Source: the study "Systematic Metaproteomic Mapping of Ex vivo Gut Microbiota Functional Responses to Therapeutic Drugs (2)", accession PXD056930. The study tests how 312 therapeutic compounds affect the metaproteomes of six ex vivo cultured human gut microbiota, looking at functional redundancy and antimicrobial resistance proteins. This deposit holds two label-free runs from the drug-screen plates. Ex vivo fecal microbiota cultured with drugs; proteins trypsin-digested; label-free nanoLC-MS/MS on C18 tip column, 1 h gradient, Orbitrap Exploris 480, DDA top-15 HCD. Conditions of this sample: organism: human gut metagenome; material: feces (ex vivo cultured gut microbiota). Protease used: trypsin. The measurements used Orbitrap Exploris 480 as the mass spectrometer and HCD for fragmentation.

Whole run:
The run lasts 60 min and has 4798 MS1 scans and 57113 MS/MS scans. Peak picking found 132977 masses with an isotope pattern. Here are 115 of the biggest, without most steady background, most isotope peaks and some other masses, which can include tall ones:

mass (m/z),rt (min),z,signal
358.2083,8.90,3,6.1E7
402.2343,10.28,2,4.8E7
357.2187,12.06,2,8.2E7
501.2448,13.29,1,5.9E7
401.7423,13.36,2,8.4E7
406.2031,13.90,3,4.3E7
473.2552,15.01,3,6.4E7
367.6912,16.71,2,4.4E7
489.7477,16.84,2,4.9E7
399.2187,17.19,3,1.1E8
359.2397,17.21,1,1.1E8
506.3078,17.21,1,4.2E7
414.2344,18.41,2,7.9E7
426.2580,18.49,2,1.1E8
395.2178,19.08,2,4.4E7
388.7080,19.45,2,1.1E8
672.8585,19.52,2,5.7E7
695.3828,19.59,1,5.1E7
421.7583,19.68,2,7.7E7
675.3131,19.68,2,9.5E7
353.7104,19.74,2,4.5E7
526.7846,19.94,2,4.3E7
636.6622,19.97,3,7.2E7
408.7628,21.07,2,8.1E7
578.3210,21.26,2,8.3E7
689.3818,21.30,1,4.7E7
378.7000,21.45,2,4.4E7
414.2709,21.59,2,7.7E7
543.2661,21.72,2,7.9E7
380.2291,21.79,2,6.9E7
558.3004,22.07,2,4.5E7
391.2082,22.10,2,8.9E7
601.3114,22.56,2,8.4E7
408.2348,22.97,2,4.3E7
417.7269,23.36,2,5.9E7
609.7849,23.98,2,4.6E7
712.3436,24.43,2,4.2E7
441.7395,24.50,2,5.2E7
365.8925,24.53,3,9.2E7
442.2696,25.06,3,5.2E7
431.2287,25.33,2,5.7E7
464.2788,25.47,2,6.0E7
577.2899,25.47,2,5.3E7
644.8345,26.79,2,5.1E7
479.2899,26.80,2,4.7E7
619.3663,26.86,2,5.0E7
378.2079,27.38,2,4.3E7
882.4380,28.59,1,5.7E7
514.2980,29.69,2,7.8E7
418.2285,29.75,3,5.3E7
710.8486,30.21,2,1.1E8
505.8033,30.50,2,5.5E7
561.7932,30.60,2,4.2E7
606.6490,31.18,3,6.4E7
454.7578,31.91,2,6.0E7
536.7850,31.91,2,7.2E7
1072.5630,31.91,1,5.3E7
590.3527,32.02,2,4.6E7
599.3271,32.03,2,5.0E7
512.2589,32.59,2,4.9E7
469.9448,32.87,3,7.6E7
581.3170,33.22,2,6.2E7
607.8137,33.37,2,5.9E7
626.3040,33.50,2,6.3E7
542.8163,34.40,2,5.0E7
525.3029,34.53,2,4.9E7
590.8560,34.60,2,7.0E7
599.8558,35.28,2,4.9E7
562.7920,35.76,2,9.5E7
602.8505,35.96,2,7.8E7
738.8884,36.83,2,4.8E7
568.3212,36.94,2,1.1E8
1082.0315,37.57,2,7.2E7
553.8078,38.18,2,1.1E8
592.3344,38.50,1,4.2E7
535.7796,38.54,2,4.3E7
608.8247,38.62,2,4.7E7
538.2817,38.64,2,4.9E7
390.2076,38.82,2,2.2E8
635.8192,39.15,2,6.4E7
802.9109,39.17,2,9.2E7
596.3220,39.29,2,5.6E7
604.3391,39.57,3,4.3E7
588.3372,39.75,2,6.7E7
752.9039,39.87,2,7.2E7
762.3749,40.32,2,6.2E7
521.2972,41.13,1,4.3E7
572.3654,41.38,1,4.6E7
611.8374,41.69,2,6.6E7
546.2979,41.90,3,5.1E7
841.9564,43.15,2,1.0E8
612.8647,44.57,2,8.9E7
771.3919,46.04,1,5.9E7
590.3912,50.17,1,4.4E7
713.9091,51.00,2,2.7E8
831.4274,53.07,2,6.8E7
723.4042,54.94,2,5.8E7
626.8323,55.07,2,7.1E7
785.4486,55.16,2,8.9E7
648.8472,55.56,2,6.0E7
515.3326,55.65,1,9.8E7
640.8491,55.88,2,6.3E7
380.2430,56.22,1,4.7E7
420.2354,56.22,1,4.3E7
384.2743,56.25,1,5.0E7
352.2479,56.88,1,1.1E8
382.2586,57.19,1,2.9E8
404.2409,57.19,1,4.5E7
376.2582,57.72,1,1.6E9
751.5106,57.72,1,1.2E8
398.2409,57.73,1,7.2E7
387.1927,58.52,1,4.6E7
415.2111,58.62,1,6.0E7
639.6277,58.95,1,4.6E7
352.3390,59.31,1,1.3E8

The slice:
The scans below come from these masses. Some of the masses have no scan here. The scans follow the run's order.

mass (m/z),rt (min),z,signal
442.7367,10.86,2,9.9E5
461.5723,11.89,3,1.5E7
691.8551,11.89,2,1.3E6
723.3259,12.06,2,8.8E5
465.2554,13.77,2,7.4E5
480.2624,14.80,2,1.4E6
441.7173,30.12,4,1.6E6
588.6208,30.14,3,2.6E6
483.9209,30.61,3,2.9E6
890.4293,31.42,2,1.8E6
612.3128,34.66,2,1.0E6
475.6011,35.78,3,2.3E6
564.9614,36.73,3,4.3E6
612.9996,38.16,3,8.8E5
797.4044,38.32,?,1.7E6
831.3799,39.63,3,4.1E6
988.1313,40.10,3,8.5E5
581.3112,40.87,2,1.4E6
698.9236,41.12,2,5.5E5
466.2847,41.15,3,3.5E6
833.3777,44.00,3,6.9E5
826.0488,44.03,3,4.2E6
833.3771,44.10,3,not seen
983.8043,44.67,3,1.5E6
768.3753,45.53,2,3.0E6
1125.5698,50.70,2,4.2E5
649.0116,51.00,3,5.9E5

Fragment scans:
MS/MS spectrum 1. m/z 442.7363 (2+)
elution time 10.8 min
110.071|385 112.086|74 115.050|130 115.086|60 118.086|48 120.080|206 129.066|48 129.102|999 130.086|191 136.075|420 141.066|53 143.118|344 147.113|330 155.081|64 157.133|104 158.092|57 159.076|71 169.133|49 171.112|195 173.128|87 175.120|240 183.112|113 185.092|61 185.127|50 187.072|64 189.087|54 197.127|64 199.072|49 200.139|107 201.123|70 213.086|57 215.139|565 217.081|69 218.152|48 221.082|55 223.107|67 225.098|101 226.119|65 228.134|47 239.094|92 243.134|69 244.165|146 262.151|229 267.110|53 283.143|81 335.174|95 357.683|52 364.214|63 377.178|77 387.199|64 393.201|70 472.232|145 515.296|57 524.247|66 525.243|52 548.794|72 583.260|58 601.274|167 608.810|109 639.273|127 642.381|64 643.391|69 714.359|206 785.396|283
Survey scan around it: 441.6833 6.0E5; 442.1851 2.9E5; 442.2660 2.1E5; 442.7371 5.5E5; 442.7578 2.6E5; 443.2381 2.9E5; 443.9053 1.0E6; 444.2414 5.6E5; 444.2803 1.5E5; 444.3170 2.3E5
Peak annotations:
110.071 → H immonium
129.102 → y1-H2O+
130.086 → y1-NH3+
143.118 → a2+
147.113 → y1+
171.112 → b2+
335.174 → y3+
357.683 → y6++
393.201 → y7++
472.232 → y4+
583.260 → y5-H2O+
601.274 → y5+
714.359 → y6+
785.396 → y7+
Proposed sequence: VAIEHGMK (99%)

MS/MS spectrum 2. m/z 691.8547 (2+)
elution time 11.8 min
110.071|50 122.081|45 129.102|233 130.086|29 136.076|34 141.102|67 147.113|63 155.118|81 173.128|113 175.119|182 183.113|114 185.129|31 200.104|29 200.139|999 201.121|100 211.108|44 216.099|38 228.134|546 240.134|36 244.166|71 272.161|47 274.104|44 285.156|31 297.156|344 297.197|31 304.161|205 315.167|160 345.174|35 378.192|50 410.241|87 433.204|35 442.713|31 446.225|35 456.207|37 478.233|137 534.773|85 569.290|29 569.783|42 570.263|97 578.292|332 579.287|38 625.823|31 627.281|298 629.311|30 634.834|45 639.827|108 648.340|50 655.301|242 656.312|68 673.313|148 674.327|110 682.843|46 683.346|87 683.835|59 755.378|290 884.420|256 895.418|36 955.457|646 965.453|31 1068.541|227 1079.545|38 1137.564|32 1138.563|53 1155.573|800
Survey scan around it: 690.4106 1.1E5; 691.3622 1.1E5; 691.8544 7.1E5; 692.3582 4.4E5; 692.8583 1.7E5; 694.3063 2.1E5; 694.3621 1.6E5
Peak annotations:
110.071 → H immonium
173.128 → int IS-CO
175.119 → y1+
183.113 → int IS-H2O
185.129 → int IA
200.139 → a2+
201.121 → int IS
211.108 → b2-NH3+
228.134 → b2+
272.161 → int SIA
297.156 → b3-H2O+
304.161 → y2+
315.167 → b3+
378.192 → y6++
410.241 → b4-H2O+
433.204 → y3+
442.713 → y7++
478.233 → y8++
534.773 → y9++
569.290 → y10-H2O++
569.783 → y10-NH3++
570.263 → y4+
578.292 → y10++
625.823 → y11-H2O++
627.281 → y5+
634.834 → y11++
682.843 → parent-H2O++
683.346 → parent-NH3++
755.378 → y6+
884.420 → y7+
955.457 → y8+
1068.541 → y9+
1079.545 → b10+
1137.564 → y10-H2O+
1155.573 → y10+
Proposed sequence: NISIAEKGHEER (99%)

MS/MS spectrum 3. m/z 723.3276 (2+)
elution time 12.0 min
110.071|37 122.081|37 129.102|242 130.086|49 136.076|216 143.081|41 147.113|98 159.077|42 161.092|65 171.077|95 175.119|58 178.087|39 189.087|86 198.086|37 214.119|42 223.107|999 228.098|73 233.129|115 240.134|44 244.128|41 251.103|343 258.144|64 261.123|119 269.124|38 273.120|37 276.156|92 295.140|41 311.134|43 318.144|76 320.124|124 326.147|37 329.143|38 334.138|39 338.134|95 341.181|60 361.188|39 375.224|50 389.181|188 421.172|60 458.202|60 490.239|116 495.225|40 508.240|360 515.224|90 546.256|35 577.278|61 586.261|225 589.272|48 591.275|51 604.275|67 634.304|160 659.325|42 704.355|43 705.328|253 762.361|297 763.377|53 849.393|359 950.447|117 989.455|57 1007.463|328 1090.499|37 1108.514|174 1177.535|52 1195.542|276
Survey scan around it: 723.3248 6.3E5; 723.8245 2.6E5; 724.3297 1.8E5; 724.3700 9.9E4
Peak annotations:
129.102 → y1-H2O+
130.086 → y1-NH3+
136.076 → Y immonium
147.113 → y1+
159.077 → int TG
161.092 → int ST-CO
171.077 → int ST-H2O
189.087 → int ST
223.107 → a2+
251.103 → b2+
258.144 → y2-H2O+
273.120 → int SGAG
276.156 → y2+
320.124 → b3-H2O+
338.134 → b3+
375.224 → y3+
421.172 → b4-H2O+
495.225 → y11-H2O++
577.278 → y5+
589.272 → y13-H2O++
634.304 → y6+
762.361 → y8+
849.393 → y9+
950.447 → y10+
989.455 → y11-H2O+
1007.463 → y11+
1090.499 → y12-H2O+
1108.514 → y12+
1177.535 → y13-H2O+
1195.542 → y13+
Proposed sequence: SYSTGTSGAGSDVEK (99%)

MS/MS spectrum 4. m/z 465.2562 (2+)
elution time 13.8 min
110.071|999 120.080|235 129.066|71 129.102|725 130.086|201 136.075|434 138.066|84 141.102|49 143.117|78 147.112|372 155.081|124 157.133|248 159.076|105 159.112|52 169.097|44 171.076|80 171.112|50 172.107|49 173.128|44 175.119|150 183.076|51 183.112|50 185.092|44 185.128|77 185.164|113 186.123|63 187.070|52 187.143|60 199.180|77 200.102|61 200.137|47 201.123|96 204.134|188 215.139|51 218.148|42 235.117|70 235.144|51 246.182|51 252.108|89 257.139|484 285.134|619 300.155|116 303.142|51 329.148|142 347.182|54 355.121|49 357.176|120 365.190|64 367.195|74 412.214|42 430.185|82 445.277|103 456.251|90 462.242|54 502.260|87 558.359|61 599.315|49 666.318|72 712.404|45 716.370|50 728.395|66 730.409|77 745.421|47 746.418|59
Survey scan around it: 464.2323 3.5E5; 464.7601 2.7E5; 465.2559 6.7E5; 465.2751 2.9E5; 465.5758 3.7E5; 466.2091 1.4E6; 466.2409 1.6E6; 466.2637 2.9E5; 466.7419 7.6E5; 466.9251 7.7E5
Peak annotations:
129.102 → y1-H2O+
130.086 → y1-NH3+
147.112 → y1+
172.107 → a2+
183.076 → b2-NH3+
200.102 → b2+
246.182 → y2+
355.121 → b4-NH3+
445.277 → y5+
456.251 → parent-H2O++
558.359 → y6+
666.318 → b8-H2O+
712.404 → y8-H2O+
730.409 → y8+
Proposed sequence: QAGDIGAAVK (99%)

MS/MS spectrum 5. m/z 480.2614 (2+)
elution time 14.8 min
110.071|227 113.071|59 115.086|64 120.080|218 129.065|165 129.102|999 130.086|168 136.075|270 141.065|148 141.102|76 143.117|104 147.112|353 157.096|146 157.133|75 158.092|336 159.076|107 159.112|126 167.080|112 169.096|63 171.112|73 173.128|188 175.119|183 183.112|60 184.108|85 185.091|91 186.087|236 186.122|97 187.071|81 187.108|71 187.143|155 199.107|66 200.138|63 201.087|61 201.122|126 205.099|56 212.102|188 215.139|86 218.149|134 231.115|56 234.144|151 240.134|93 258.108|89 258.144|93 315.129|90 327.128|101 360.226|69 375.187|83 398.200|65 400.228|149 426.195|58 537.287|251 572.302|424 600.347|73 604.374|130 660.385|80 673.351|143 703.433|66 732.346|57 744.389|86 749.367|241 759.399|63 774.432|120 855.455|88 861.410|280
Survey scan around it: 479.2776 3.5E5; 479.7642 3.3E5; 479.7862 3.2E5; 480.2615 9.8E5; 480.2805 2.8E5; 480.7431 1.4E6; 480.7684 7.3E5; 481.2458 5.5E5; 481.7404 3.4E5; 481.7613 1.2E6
Peak annotations:
129.102 → y1-H2O+
130.086 → y1-NH3+
147.112 → y1+
158.092 → a2+
186.087 → b2+
234.144 → y2+
660.385 → y6+
774.432 → y7+
Proposed sequence: NANAELISK (98%)

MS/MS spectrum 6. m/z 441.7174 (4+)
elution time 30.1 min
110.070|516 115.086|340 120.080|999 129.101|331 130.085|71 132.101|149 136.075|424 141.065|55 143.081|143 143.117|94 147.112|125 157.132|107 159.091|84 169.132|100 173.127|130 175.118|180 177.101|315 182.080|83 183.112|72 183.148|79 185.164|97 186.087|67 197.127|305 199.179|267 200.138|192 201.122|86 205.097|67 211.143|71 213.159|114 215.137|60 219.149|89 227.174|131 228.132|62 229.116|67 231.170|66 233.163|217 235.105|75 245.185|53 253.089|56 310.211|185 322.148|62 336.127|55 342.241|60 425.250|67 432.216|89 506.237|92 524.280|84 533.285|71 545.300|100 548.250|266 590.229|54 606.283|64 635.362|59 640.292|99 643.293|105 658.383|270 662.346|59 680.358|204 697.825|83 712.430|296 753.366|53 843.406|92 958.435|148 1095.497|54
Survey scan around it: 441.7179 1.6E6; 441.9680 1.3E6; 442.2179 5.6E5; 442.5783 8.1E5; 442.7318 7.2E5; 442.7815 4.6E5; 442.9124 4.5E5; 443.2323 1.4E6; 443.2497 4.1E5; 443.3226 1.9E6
Peak annotations:
110.070 → H immonium
115.086 → a2+
143.081 → b2+
175.118 → y1+
322.148 → y5++
506.237 → y4+
548.250 → y9++
643.293 → y5+
697.825 → y12++
843.406 → y7+
958.435 → y8+
1095.497 → y9+
Proposed sequence: AANLDAIHDTVHEMAR (99%)

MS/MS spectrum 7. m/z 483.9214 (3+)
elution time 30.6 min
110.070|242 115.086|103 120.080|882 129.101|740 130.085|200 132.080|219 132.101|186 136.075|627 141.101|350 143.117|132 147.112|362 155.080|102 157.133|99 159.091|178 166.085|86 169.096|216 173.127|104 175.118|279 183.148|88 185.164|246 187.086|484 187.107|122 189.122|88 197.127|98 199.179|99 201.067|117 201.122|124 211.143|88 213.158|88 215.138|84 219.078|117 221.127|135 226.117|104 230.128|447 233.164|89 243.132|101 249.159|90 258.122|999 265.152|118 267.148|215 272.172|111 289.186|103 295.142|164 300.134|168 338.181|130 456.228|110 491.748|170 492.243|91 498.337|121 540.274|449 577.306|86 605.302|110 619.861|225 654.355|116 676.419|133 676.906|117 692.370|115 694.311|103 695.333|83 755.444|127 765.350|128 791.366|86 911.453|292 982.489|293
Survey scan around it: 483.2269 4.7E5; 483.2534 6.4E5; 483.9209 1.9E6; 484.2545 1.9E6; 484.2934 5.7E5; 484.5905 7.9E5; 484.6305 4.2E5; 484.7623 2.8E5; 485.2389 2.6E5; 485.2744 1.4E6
Peak annotations:
110.070 → H immonium
129.101 → y1-H2O+
130.085 → y1-NH3+
147.112 → y1+
159.091 → W immonium
201.122 → y2-NH3+
226.117 → int PAG
230.128 → a2+
258.122 → b2+
289.186 → y3+
456.228 → y9++
491.748 → y10++
540.274 → y11++
654.355 → y6+
911.453 → y9+
982.489 → y10+
Proposed sequence: AWIPAGAEHLDAAK (99%)

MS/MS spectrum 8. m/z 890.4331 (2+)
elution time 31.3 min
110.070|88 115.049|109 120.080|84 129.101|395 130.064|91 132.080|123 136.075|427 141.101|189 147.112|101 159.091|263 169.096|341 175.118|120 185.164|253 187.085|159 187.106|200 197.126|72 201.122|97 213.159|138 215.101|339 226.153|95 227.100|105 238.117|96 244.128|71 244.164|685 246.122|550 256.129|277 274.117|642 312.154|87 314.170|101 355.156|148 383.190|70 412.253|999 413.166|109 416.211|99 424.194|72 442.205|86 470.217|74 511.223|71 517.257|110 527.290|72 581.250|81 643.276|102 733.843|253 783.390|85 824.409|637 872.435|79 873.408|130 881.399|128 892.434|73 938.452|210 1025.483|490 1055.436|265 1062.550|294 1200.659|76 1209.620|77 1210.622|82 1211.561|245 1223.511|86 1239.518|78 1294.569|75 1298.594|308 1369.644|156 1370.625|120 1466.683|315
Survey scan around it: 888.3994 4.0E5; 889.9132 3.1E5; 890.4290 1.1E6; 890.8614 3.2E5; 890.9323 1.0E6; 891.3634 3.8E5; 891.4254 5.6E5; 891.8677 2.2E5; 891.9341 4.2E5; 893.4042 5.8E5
Peak annotations:
129.101 → y1-H2O+
141.101 → int PA-CO
147.112 → y1+
159.091 → W immonium
169.096 → int PA
187.106 → a2+
197.126 → int VP
215.101 → b2+
226.153 → y2-H2O+
227.100 → int PE
238.117 → int PAS-H2O
244.164 → y2+
246.122 → int SW-CO
256.129 → int PAS
274.117 → int SW
312.154 → int DVP
314.170 → b3+
383.190 → int DVPA
412.253 → y4+
413.166 → int PEAD
442.205 → int PASW
581.250 → int PEADPA
643.276 → int PASWSN
733.843 → y14++
824.409 → y8+
938.452 → y9+
1025.483 → y10+
1211.561 → y11+
1298.594 → y12+
1466.683 → y14+
Proposed sequence: VDVPASWSNPEADPAPK (99%)

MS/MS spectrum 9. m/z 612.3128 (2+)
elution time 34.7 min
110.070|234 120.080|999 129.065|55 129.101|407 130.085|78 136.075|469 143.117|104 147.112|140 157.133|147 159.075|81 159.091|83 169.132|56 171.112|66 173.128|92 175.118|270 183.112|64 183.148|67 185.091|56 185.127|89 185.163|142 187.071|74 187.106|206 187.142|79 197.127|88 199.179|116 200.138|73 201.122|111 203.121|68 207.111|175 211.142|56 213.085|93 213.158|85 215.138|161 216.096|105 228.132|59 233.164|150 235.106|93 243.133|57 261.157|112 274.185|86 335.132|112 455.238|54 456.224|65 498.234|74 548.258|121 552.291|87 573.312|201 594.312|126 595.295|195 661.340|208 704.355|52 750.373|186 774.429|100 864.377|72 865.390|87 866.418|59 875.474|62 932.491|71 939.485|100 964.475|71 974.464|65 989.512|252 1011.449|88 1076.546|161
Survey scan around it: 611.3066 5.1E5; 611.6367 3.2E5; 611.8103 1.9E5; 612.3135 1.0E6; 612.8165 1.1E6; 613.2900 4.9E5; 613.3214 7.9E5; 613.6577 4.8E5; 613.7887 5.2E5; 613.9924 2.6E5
Peak annotations:
120.080 → F immonium
175.118 → y1+
207.111 → a2+
216.096 → int GGT
235.106 → b2+
548.258 → y4+
661.340 → y5+
774.429 → y6+
875.474 → y7+
932.491 → y8+
989.512 → y9+
1076.546 → y10+
Proposed sequence: FSGGTILNQMR (99%)

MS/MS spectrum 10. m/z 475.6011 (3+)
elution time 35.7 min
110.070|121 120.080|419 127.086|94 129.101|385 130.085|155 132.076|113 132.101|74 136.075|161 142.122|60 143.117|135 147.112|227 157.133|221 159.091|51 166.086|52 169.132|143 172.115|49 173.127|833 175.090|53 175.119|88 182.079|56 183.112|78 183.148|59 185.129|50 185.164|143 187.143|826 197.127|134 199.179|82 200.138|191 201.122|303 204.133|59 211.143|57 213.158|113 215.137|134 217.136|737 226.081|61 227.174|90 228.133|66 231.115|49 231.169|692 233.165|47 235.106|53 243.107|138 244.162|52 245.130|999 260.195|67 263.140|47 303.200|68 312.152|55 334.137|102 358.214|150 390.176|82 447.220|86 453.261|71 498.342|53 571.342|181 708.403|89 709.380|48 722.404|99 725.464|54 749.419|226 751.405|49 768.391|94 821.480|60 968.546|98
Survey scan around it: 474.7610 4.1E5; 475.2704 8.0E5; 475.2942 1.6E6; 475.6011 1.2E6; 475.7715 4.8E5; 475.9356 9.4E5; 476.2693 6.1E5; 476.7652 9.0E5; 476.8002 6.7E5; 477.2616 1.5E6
Peak annotations:
110.070 → H immonium
120.080 → F immonium
129.101 → y1-H2O+
130.085 → y1-NH3+
147.112 → y1+
187.143 → a2+
197.127 → b2-H2O+
215.137 → b2+
260.195 → y2+
312.152 → b3-NH3+
390.176 → int NQF
571.342 → y5+
708.403 → y6+
821.480 → y7+
968.546 → y8+
Proposed sequence: TINQFIHPDVLK (98%)

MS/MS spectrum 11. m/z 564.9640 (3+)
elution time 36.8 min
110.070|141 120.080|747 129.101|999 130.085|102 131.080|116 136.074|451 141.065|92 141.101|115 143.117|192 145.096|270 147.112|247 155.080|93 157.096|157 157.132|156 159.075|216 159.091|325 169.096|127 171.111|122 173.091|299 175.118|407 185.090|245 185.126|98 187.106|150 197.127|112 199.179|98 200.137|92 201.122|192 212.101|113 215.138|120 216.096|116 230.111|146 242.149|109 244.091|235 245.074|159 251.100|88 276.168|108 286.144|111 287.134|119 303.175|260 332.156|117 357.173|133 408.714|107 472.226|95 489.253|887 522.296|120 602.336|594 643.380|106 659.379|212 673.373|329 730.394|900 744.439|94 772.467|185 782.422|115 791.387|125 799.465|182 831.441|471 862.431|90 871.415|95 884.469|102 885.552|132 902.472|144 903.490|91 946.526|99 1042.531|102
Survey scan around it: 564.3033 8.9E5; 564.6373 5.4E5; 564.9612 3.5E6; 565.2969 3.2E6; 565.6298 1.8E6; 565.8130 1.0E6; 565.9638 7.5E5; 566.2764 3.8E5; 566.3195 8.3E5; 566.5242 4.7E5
Peak annotations:
120.080 → F immonium
129.101 → int VG-CO
131.080 → int GT-CO
141.065 → int GT-H2O
145.096 → int TA-CO
155.080 → int TA-H2O
157.096 → int VG
157.132 → int AL-CO
159.075 → int GT
159.091 → W immonium
173.091 → int TA
175.118 → y1+
185.126 → int AL
212.101 → int GTA-H2O
230.111 → int GTA
242.149 → int GAL
276.168 → b2+
303.175 → y2+
472.226 → y3-NH3+
489.253 → y3+
602.336 → y4+
673.373 → y5+
730.394 → y6+
791.387 → b7+
831.441 → y7+
862.431 → b8+
884.469 → y8-H2O+
902.472 → y8+
1042.531 → y10-H2O+
Proposed sequence: FKD(+14.02)EVGTATGALWQR (60%); alternatively FKDE(+14.02)VGTATGALWQR (25%)

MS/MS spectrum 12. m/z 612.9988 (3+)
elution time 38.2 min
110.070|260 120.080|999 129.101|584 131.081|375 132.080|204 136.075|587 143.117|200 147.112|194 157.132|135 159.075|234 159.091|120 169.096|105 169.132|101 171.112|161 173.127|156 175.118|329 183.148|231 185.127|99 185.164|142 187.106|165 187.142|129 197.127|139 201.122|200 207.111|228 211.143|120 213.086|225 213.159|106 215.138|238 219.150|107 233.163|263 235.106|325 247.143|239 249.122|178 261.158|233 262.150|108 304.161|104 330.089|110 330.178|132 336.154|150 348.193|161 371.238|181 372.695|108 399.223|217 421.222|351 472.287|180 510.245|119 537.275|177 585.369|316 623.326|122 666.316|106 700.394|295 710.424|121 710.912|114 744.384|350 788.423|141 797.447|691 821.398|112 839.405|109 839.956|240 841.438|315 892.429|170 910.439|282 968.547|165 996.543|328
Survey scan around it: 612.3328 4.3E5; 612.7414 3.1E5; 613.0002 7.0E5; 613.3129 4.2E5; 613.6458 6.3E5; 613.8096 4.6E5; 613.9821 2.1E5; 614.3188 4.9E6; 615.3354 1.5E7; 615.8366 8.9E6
Peak annotations:
131.081 → a2+
159.075 → b2+
175.118 → y1+
304.161 → y2+
372.695 → y6++
421.222 → y7++
744.384 → y6+
839.956 → y15++
841.438 → y7+
968.547 → a10+
996.543 → b10+
Proposed sequence: SAGSDIRVPLPPLTEER (90%)

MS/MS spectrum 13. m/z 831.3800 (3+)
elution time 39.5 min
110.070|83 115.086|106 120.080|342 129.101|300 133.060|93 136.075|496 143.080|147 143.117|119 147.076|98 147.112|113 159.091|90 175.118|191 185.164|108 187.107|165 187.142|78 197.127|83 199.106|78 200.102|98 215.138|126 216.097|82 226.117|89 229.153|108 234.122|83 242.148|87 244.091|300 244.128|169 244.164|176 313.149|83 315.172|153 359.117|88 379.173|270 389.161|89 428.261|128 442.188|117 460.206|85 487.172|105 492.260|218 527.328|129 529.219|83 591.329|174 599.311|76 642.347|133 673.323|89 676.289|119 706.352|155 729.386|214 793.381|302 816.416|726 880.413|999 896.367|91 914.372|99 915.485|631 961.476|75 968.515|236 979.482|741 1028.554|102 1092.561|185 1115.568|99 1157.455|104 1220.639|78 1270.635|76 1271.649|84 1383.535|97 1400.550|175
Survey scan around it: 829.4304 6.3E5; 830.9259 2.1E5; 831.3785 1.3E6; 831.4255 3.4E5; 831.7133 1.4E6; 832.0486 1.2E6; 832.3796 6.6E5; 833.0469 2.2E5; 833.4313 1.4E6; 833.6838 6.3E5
Peak annotations:
115.086 → a2+
120.080 → F immonium
136.075 → Y immonium
143.080 → b2+
175.118 → y1+
187.107 → int VS
216.097 → int NE-CO
226.117 → b3-H2O+
242.148 → int QI
244.091 → int NE
244.128 → b3+
313.149 → b4-H2O+
359.117 → int NED
379.173 → y3+
389.161 → int ATSE
428.261 → y4-CH4SO+
442.188 → b5-H2O+
460.206 → b5+
487.172 → int NEDQ
492.260 → y4+
527.328 → y5-CH4SO+
529.219 → b6-H2O+
591.329 → y5+
676.289 → b7-H2O+
706.352 → y6+
729.386 → y7-CH4SO+
793.381 → y7+
816.416 → y8-CH4SO+
880.413 → y8+
896.367 → b9-H2O+
914.372 → b9+
915.485 → y9-CH4SO+
961.476 → y9-H2O+
979.482 → y9+
1092.561 → y10+
1157.455 → b11+
1271.649 → y12-CH4SO+
1383.535 → b13-NH3+
1400.550 → b13+
Proposed sequence: AATSESFGYNEDQIVSSDVIGM(+15.99)R (99%)

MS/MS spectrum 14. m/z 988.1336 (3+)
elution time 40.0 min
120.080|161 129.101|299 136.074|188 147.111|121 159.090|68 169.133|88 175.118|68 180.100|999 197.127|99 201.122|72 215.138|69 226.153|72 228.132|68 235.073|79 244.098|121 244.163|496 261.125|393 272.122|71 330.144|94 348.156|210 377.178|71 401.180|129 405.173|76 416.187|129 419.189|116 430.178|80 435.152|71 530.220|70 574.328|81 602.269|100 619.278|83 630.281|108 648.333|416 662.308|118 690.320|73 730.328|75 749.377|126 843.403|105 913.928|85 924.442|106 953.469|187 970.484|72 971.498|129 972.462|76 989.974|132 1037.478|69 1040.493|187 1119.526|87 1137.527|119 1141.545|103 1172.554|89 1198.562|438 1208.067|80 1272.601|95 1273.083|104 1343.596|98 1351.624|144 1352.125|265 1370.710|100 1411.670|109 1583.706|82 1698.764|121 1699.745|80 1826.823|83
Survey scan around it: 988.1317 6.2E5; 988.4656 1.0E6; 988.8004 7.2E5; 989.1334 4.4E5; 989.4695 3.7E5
Peak annotations:
120.080 → F immonium
129.101 → y1-H2O+
136.074 → Y immonium
147.111 → y1+
197.127 → b2-CH4SO+
226.153 → y2-H2O+
235.073 → int M(+15.99)S
244.163 → y2+
261.125 → b2+
272.122 → int AEA
330.144 → b3-H2O+
348.156 → b3+
401.180 → b4-H2O+
405.173 → int PSGY
419.189 → b4+
435.152 → int M(+15.99)SAE
530.220 → b5-H2O+
619.278 → b6+
648.333 → y6+
662.308 → a7+
690.320 → b7+
749.377 → y7+
913.928 → y18++
953.469 → y9+
1040.493 → y10+
1141.545 → y11+
1172.554 → y23++
1198.562 → y12+
1208.067 → y24++
1272.601 → y25++
1351.624 → y27++
1352.125 → y27++ 13C
1411.670 → y14+
1583.706 → y16+
1698.764 → y17+
1826.823 → y18+
Proposed sequence: IM(+15.99)SAEAAAEFVKDGDNVGTSGFTPSGYPK (99%)

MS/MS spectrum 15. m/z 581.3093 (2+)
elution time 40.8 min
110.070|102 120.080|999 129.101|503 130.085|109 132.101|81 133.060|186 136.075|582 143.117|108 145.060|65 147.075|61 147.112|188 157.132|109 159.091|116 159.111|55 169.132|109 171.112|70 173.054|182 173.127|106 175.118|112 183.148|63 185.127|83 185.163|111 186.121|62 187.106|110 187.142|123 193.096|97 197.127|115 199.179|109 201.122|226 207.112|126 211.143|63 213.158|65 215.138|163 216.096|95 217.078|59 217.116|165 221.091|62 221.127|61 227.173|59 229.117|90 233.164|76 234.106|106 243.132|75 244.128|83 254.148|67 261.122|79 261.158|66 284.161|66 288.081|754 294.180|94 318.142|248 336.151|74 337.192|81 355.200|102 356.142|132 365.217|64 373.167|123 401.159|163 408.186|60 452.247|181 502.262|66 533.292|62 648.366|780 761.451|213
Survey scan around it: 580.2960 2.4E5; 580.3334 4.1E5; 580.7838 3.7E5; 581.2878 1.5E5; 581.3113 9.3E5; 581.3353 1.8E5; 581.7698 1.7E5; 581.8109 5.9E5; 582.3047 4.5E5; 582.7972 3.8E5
Peak annotations:
120.080 → F immonium
129.101 → y1-H2O+
130.085 → y1-NH3+
145.060 → a2+
147.112 → y1+
173.054 → b2+
288.081 → b3+
294.180 → y2+
365.217 → y3+
373.167 → a4+
401.159 → b4+
452.247 → y4+
502.262 → int PVSAF
648.366 → y6+
761.451 → y7+
Proposed sequence: DGDLLPVSAFK (99%)

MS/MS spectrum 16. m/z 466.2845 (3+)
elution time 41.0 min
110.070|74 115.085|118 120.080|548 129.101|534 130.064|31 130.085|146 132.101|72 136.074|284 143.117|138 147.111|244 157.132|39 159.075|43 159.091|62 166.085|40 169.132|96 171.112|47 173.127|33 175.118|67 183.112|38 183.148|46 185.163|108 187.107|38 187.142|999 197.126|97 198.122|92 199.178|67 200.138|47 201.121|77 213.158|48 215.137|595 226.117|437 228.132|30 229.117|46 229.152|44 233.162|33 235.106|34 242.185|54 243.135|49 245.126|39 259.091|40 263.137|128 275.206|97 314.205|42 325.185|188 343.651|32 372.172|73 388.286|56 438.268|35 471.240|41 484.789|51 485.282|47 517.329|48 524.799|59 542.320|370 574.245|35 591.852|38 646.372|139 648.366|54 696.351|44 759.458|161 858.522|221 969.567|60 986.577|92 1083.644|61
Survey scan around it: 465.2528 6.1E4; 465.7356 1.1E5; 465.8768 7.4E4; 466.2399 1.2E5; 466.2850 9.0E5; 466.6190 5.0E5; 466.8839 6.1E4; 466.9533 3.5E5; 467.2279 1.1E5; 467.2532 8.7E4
Peak annotations:
129.101 → y1-H2O+
130.085 → y1-NH3+
147.111 → y1+
185.163 → int LV-CO
187.142 → a2+
197.126 → b2-H2O+
198.122 → int PQ-CO
200.138 → int QV-CO
213.158 → int LV
215.137 → b2+
226.117 → int PQ
228.132 → int QV
242.185 → int LK
259.091 → int EE
275.206 → y2+
314.205 → b3+
325.185 → int VPQ
372.172 → int IEE
388.286 → y3+
438.268 → int LVPQ
471.240 → int VIEE
484.789 → y8-H2O++
485.282 → y8-NH3++
517.329 → y4+
542.320 → y9++
591.852 → y10++
646.372 → y5+
696.351 → int PQVIEE
759.458 → y6+
858.522 → y7+
986.577 → y8+
Proposed sequence: TLVPQVIEELKK (99%)

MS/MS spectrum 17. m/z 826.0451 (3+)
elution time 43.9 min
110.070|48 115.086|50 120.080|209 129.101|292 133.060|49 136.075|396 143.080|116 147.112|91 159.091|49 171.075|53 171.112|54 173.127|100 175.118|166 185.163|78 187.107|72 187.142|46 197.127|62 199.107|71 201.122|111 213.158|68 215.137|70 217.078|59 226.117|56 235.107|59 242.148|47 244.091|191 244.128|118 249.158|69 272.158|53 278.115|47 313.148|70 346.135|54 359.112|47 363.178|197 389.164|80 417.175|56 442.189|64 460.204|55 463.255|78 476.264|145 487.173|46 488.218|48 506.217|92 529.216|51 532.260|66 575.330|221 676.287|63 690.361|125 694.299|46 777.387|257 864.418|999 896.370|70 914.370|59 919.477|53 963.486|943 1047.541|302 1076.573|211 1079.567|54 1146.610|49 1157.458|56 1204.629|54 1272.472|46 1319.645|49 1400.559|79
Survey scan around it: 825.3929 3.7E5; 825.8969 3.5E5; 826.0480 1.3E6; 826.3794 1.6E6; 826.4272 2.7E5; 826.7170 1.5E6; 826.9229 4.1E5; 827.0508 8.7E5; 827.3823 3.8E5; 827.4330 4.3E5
Against scan 13, the neutral mass is about 16.00 Da lighter. Shared peaks include scan 13's b2+, b3+, b5+, b11+, b13+ and y1+. Shifted by that mass: scan 13's y3+ to 363.178, y4+ to 476.264, y5+ to 575.330, y6+ to 690.361, y7+ to 777.387.
Peak annotations:
115.086 → a2+
120.080 → F immonium
136.075 → Y immonium
143.080 → b2+
171.112 → int IG
175.118 → y1+
185.163 → int IV-CO
187.107 → int VS
213.158 → int IV
217.078 → int SE
226.117 → b3-H2O+
235.107 → int SF
242.148 → int QI
244.091 → int NE
244.128 → b3+
313.148 → b4-H2O+
363.178 → y3+
389.164 → int ATSE
442.189 → b5-H2O+
460.204 → b5+
476.264 → y4+
487.173 → int NEDQ
529.216 → b6-H2O+
575.330 → y5+
676.287 → b7-H2O+
690.361 → y6+
694.299 → b7+
777.387 → y7+
864.418 → y8+
896.370 → b9-H2O+
963.486 → y9+
1076.573 → y10+
1157.458 → b11+
1204.629 → y11+
1319.645 → y12+
1400.559 → b13+
Proposed sequence: AATSESFGYNEDQIVSSDVIGMR (99%)

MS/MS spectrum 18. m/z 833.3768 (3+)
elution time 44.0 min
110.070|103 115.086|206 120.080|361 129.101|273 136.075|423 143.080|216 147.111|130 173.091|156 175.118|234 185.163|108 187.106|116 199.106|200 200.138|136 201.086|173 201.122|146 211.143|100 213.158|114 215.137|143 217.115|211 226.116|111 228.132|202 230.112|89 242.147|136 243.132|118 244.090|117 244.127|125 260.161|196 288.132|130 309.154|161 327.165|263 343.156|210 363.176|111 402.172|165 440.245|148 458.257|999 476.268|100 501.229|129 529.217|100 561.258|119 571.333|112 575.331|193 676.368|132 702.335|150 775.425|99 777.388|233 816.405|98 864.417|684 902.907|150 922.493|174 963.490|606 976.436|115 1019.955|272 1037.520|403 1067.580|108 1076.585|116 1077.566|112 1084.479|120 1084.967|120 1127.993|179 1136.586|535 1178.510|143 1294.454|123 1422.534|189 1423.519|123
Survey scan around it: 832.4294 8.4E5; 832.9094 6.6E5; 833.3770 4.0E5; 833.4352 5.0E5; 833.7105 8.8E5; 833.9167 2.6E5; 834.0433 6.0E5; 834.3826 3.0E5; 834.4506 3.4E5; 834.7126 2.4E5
Against scan 17, this peptide measures about 22.00 Da heavier. Shared peaks include that scan's y1+, y3+, y4+, y5+, y7+, y8+, y9+ and y10+. Moved by the same mass: scan 17's b13+ to 1422.534.
Peak annotations:
115.086 → a2+
120.080 → F immonium
136.075 → Y immonium
143.080 → b2+
175.118 → y1+
226.116 → b3-H2O+
244.127 → b3+
363.176 → y3+
476.268 → y4+
529.217 → b6-H2O+
575.331 → y5+
777.388 → y7+
864.417 → y8+
902.907 → y16++
963.490 → y9+
976.436 → y17++
1019.955 → y18++
1076.585 → y10+
1084.479 → y19++
1127.993 → y20++
1178.510 → y21++
1422.534 → b13+
Proposed sequence: AATSESFGYNEDQIVSSDVIGMR with a sodium ion in place of a proton (+21.982 Da) (unlocalised) (90%)

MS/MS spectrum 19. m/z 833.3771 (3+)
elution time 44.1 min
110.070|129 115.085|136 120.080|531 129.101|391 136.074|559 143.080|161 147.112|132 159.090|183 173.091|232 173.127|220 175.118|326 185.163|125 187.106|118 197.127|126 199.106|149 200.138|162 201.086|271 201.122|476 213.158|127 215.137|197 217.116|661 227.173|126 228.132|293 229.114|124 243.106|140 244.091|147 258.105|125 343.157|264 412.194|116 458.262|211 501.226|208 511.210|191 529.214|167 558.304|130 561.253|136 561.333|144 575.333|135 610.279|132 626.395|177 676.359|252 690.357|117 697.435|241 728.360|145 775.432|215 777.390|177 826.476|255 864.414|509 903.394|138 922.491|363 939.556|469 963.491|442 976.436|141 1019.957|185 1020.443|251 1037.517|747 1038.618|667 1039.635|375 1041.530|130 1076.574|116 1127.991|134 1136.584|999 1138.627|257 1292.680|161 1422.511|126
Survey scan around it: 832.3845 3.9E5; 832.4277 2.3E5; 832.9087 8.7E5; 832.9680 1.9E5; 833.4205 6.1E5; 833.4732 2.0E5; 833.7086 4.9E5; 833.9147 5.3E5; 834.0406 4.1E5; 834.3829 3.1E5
The same precursor as scan 18 and at about the same time. Shared peaks include scan 18's y5+, y7+, y8+, y9+, y10+, y17++, y18++ and y20++.
Peak annotations:
115.085 → a2+
120.080 → F immonium
136.074 → Y immonium
143.080 → b2+
175.118 → y1+
558.304 → y5-NH3+
575.333 → y5+
690.357 → y6+
777.390 → y7+
864.414 → y8+
963.491 → y9+
976.436 → y17++
1019.957 → y18++
1076.574 → y10+
1127.991 → y20++
Proposed sequence: AATSESFGYNEDQIVSSDVIGMR, carrying a sodium ion in place of a proton (+21.982 Da) at an undetermined site (90%)

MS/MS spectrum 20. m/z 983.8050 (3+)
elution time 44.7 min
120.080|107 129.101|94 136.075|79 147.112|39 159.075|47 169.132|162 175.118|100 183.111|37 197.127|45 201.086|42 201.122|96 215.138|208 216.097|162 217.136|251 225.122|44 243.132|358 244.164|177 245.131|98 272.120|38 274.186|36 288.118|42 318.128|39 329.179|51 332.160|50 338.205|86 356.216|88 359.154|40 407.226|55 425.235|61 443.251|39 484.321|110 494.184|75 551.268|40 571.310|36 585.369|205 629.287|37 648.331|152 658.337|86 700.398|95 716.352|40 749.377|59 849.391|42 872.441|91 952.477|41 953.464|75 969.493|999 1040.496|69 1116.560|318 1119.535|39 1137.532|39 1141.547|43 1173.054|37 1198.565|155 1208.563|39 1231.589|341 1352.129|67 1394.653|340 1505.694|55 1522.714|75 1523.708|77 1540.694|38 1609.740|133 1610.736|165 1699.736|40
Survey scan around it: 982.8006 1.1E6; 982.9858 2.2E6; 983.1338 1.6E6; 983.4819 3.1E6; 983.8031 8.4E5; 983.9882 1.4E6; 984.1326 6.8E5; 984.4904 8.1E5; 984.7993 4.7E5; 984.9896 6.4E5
Peak annotations:
120.080 → F immonium
129.101 → y1-H2O+
136.075 → Y immonium
147.112 → y1+
217.136 → a2+
244.164 → y2+
245.131 → b2+
272.120 → int AEA
288.118 → int SAE
332.160 → b3+
359.154 → int SAEA
407.226 → y3+
648.331 → y6+
749.377 → y7+
953.464 → y9+
1040.496 → y10+
1137.532 → y22++
1141.547 → y11+
1173.054 → y23++
1198.565 → y12+
1208.563 → y24++
1231.589 → b12-NH3+
1352.129 → y27++
1394.653 → y14-H2O+
1699.736 → y17+
Proposed sequence: IMSAEAAAEFVKDGDN(+0.98)VGTSGFTPSGYPK selected as M+2 (85%)

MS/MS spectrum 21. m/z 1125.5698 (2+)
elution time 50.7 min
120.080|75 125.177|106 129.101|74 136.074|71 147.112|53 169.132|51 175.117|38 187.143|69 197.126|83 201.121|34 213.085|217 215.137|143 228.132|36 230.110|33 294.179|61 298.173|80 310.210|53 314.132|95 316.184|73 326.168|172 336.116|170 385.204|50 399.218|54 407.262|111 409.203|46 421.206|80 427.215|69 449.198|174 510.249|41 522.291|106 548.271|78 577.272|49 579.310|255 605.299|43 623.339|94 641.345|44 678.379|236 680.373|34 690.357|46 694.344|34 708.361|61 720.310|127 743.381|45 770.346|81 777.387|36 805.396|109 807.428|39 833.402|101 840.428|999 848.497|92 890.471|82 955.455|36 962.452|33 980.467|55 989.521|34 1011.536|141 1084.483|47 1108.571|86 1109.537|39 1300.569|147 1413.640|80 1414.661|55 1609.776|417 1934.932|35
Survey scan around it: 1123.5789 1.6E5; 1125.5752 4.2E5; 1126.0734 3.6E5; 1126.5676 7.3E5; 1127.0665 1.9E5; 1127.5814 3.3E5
Peak annotations:
175.117 → y1+
187.143 → a2+
197.126 → b2-H2O+
215.137 → b2+
298.173 → b3-H2O+
310.210 → int IPV
314.132 → int TPD
316.184 → b3+
326.168 → int PDI
427.215 → int LTPD
510.249 → b5-H2O+
522.291 → int PDIPV
623.339 → b6-H2O+
641.345 → b6+
743.381 → y6+
805.396 → y14++
840.428 → y7+
955.455 → y8+
1300.569 → y11+
1413.640 → y12+
1609.776 → y14+
1934.932 → y17+
Proposed sequence: TLTPDIPVLSEEDPPGWEVR (90%)

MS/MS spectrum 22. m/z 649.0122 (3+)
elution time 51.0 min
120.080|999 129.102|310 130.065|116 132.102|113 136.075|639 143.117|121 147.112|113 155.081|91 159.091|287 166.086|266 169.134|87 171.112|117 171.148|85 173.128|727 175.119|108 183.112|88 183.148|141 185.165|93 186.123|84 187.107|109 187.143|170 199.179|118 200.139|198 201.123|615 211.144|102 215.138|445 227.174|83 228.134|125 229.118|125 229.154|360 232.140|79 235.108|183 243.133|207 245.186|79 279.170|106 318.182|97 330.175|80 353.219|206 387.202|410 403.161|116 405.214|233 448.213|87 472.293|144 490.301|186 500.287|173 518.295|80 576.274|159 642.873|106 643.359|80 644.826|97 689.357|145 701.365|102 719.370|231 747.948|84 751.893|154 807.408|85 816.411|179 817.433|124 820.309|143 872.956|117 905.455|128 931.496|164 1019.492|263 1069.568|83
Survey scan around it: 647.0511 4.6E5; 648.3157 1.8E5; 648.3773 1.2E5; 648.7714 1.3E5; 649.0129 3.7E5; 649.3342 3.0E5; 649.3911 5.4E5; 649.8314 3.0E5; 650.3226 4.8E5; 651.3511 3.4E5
Peak annotations:
173.128 → a2+
175.119 → y1+
183.112 → b2-H2O+
201.123 → b2+
232.140 → y2+
448.213 → y4+
576.274 → y5+
644.826 → y11++
689.357 → y6+
701.365 → y12++
751.893 → y13++
807.408 → y14-H2O++
816.411 → y14++
872.956 → y15++
931.496 → y8+
Proposed sequence: SLIETLDELNKIQSEGR (99%)

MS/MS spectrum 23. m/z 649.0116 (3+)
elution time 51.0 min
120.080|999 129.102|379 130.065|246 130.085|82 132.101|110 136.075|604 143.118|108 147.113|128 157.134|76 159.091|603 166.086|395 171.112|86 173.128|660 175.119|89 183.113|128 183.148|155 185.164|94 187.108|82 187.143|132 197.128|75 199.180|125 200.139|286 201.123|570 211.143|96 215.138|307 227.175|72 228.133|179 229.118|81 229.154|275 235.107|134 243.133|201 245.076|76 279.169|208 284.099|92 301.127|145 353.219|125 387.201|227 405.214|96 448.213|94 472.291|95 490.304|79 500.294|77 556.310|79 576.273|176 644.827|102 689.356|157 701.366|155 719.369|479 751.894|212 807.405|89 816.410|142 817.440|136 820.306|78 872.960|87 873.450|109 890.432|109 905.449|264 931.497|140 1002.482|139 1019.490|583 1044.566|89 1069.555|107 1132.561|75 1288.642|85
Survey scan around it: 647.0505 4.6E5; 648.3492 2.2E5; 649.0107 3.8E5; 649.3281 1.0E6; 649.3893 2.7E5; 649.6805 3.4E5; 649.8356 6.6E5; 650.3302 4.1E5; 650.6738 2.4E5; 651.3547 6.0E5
Same precursor as scan 22 and at about the same time. Recurring here: scan 22's y5+, y6+, y8+, y11++, y12++, y13++, y14++ and y15++.
Peak annotations:
173.128 → a2+
175.119 → y1+
183.113 → b2-H2O+
201.123 → b2+
448.213 → y4+
576.273 → y5+
644.827 → y11++
689.356 → y6+
701.366 → y12++
751.894 → y13++
807.405 → y14-H2O++
816.410 → y14++
817.440 → y7+
872.960 → y15++
931.497 → y8+
1044.566 → y9+
1288.642 → y11+
Proposed sequence: SLIETLDELNKIQSEGR (99%)

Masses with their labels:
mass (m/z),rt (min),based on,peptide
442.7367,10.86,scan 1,VAIEHGMK
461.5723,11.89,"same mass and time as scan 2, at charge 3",NISIAEKGHEER
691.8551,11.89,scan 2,NISIAEKGHEER
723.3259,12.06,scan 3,SYSTGTSGAGSDVEK
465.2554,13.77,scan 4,QAGDIGAAVK
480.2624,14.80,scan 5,NANAELISK
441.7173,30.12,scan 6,AANLDAIHDTVHEMAR
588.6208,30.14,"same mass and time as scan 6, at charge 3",AANLDAIHDTVHEMAR
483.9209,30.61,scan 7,AWIPAGAEHLDAAK
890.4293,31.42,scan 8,VDVPASWSNPEADPAPK
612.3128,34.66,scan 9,FSGGTILNQMR
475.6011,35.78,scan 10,TINQFIHPDVLK
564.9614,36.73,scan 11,FKD(+14.02)EVGTATGALWQR (site uncertain)
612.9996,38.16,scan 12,SAGSDIRVPLPPLTEER
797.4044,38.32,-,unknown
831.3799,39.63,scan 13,AATSESFGYNEDQIVSSDVIGM(+15.99)R
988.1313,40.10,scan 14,IM(+15.99)SAEAAAEFVKDGDNVGTSGFTPSGYPK
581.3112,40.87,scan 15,DGDLLPVSAFK
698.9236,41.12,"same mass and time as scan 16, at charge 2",TLVPQVIEELKK
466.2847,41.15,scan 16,TLVPQVIEELKK
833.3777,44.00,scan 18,AATSESFGYNEDQIVSSDVIGMR with a sodium ion in place of a proton (+21.982 Da) (unlocalised)
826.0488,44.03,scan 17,AATSESFGYNEDQIVSSDVIGMR
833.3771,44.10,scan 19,AATSESFGYNEDQIVSSDVIGMR + a sodium ion in place of a proton (+21.982 Da) (site open)
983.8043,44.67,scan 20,IMSAEAAAEFVKDGDN(+0.98)VGTSGFTPSGYPK selected as M+2
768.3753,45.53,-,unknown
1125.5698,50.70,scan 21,TLTPDIPVLSEEDPPGWEVR
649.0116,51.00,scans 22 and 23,SLIETLDELNKIQSEGR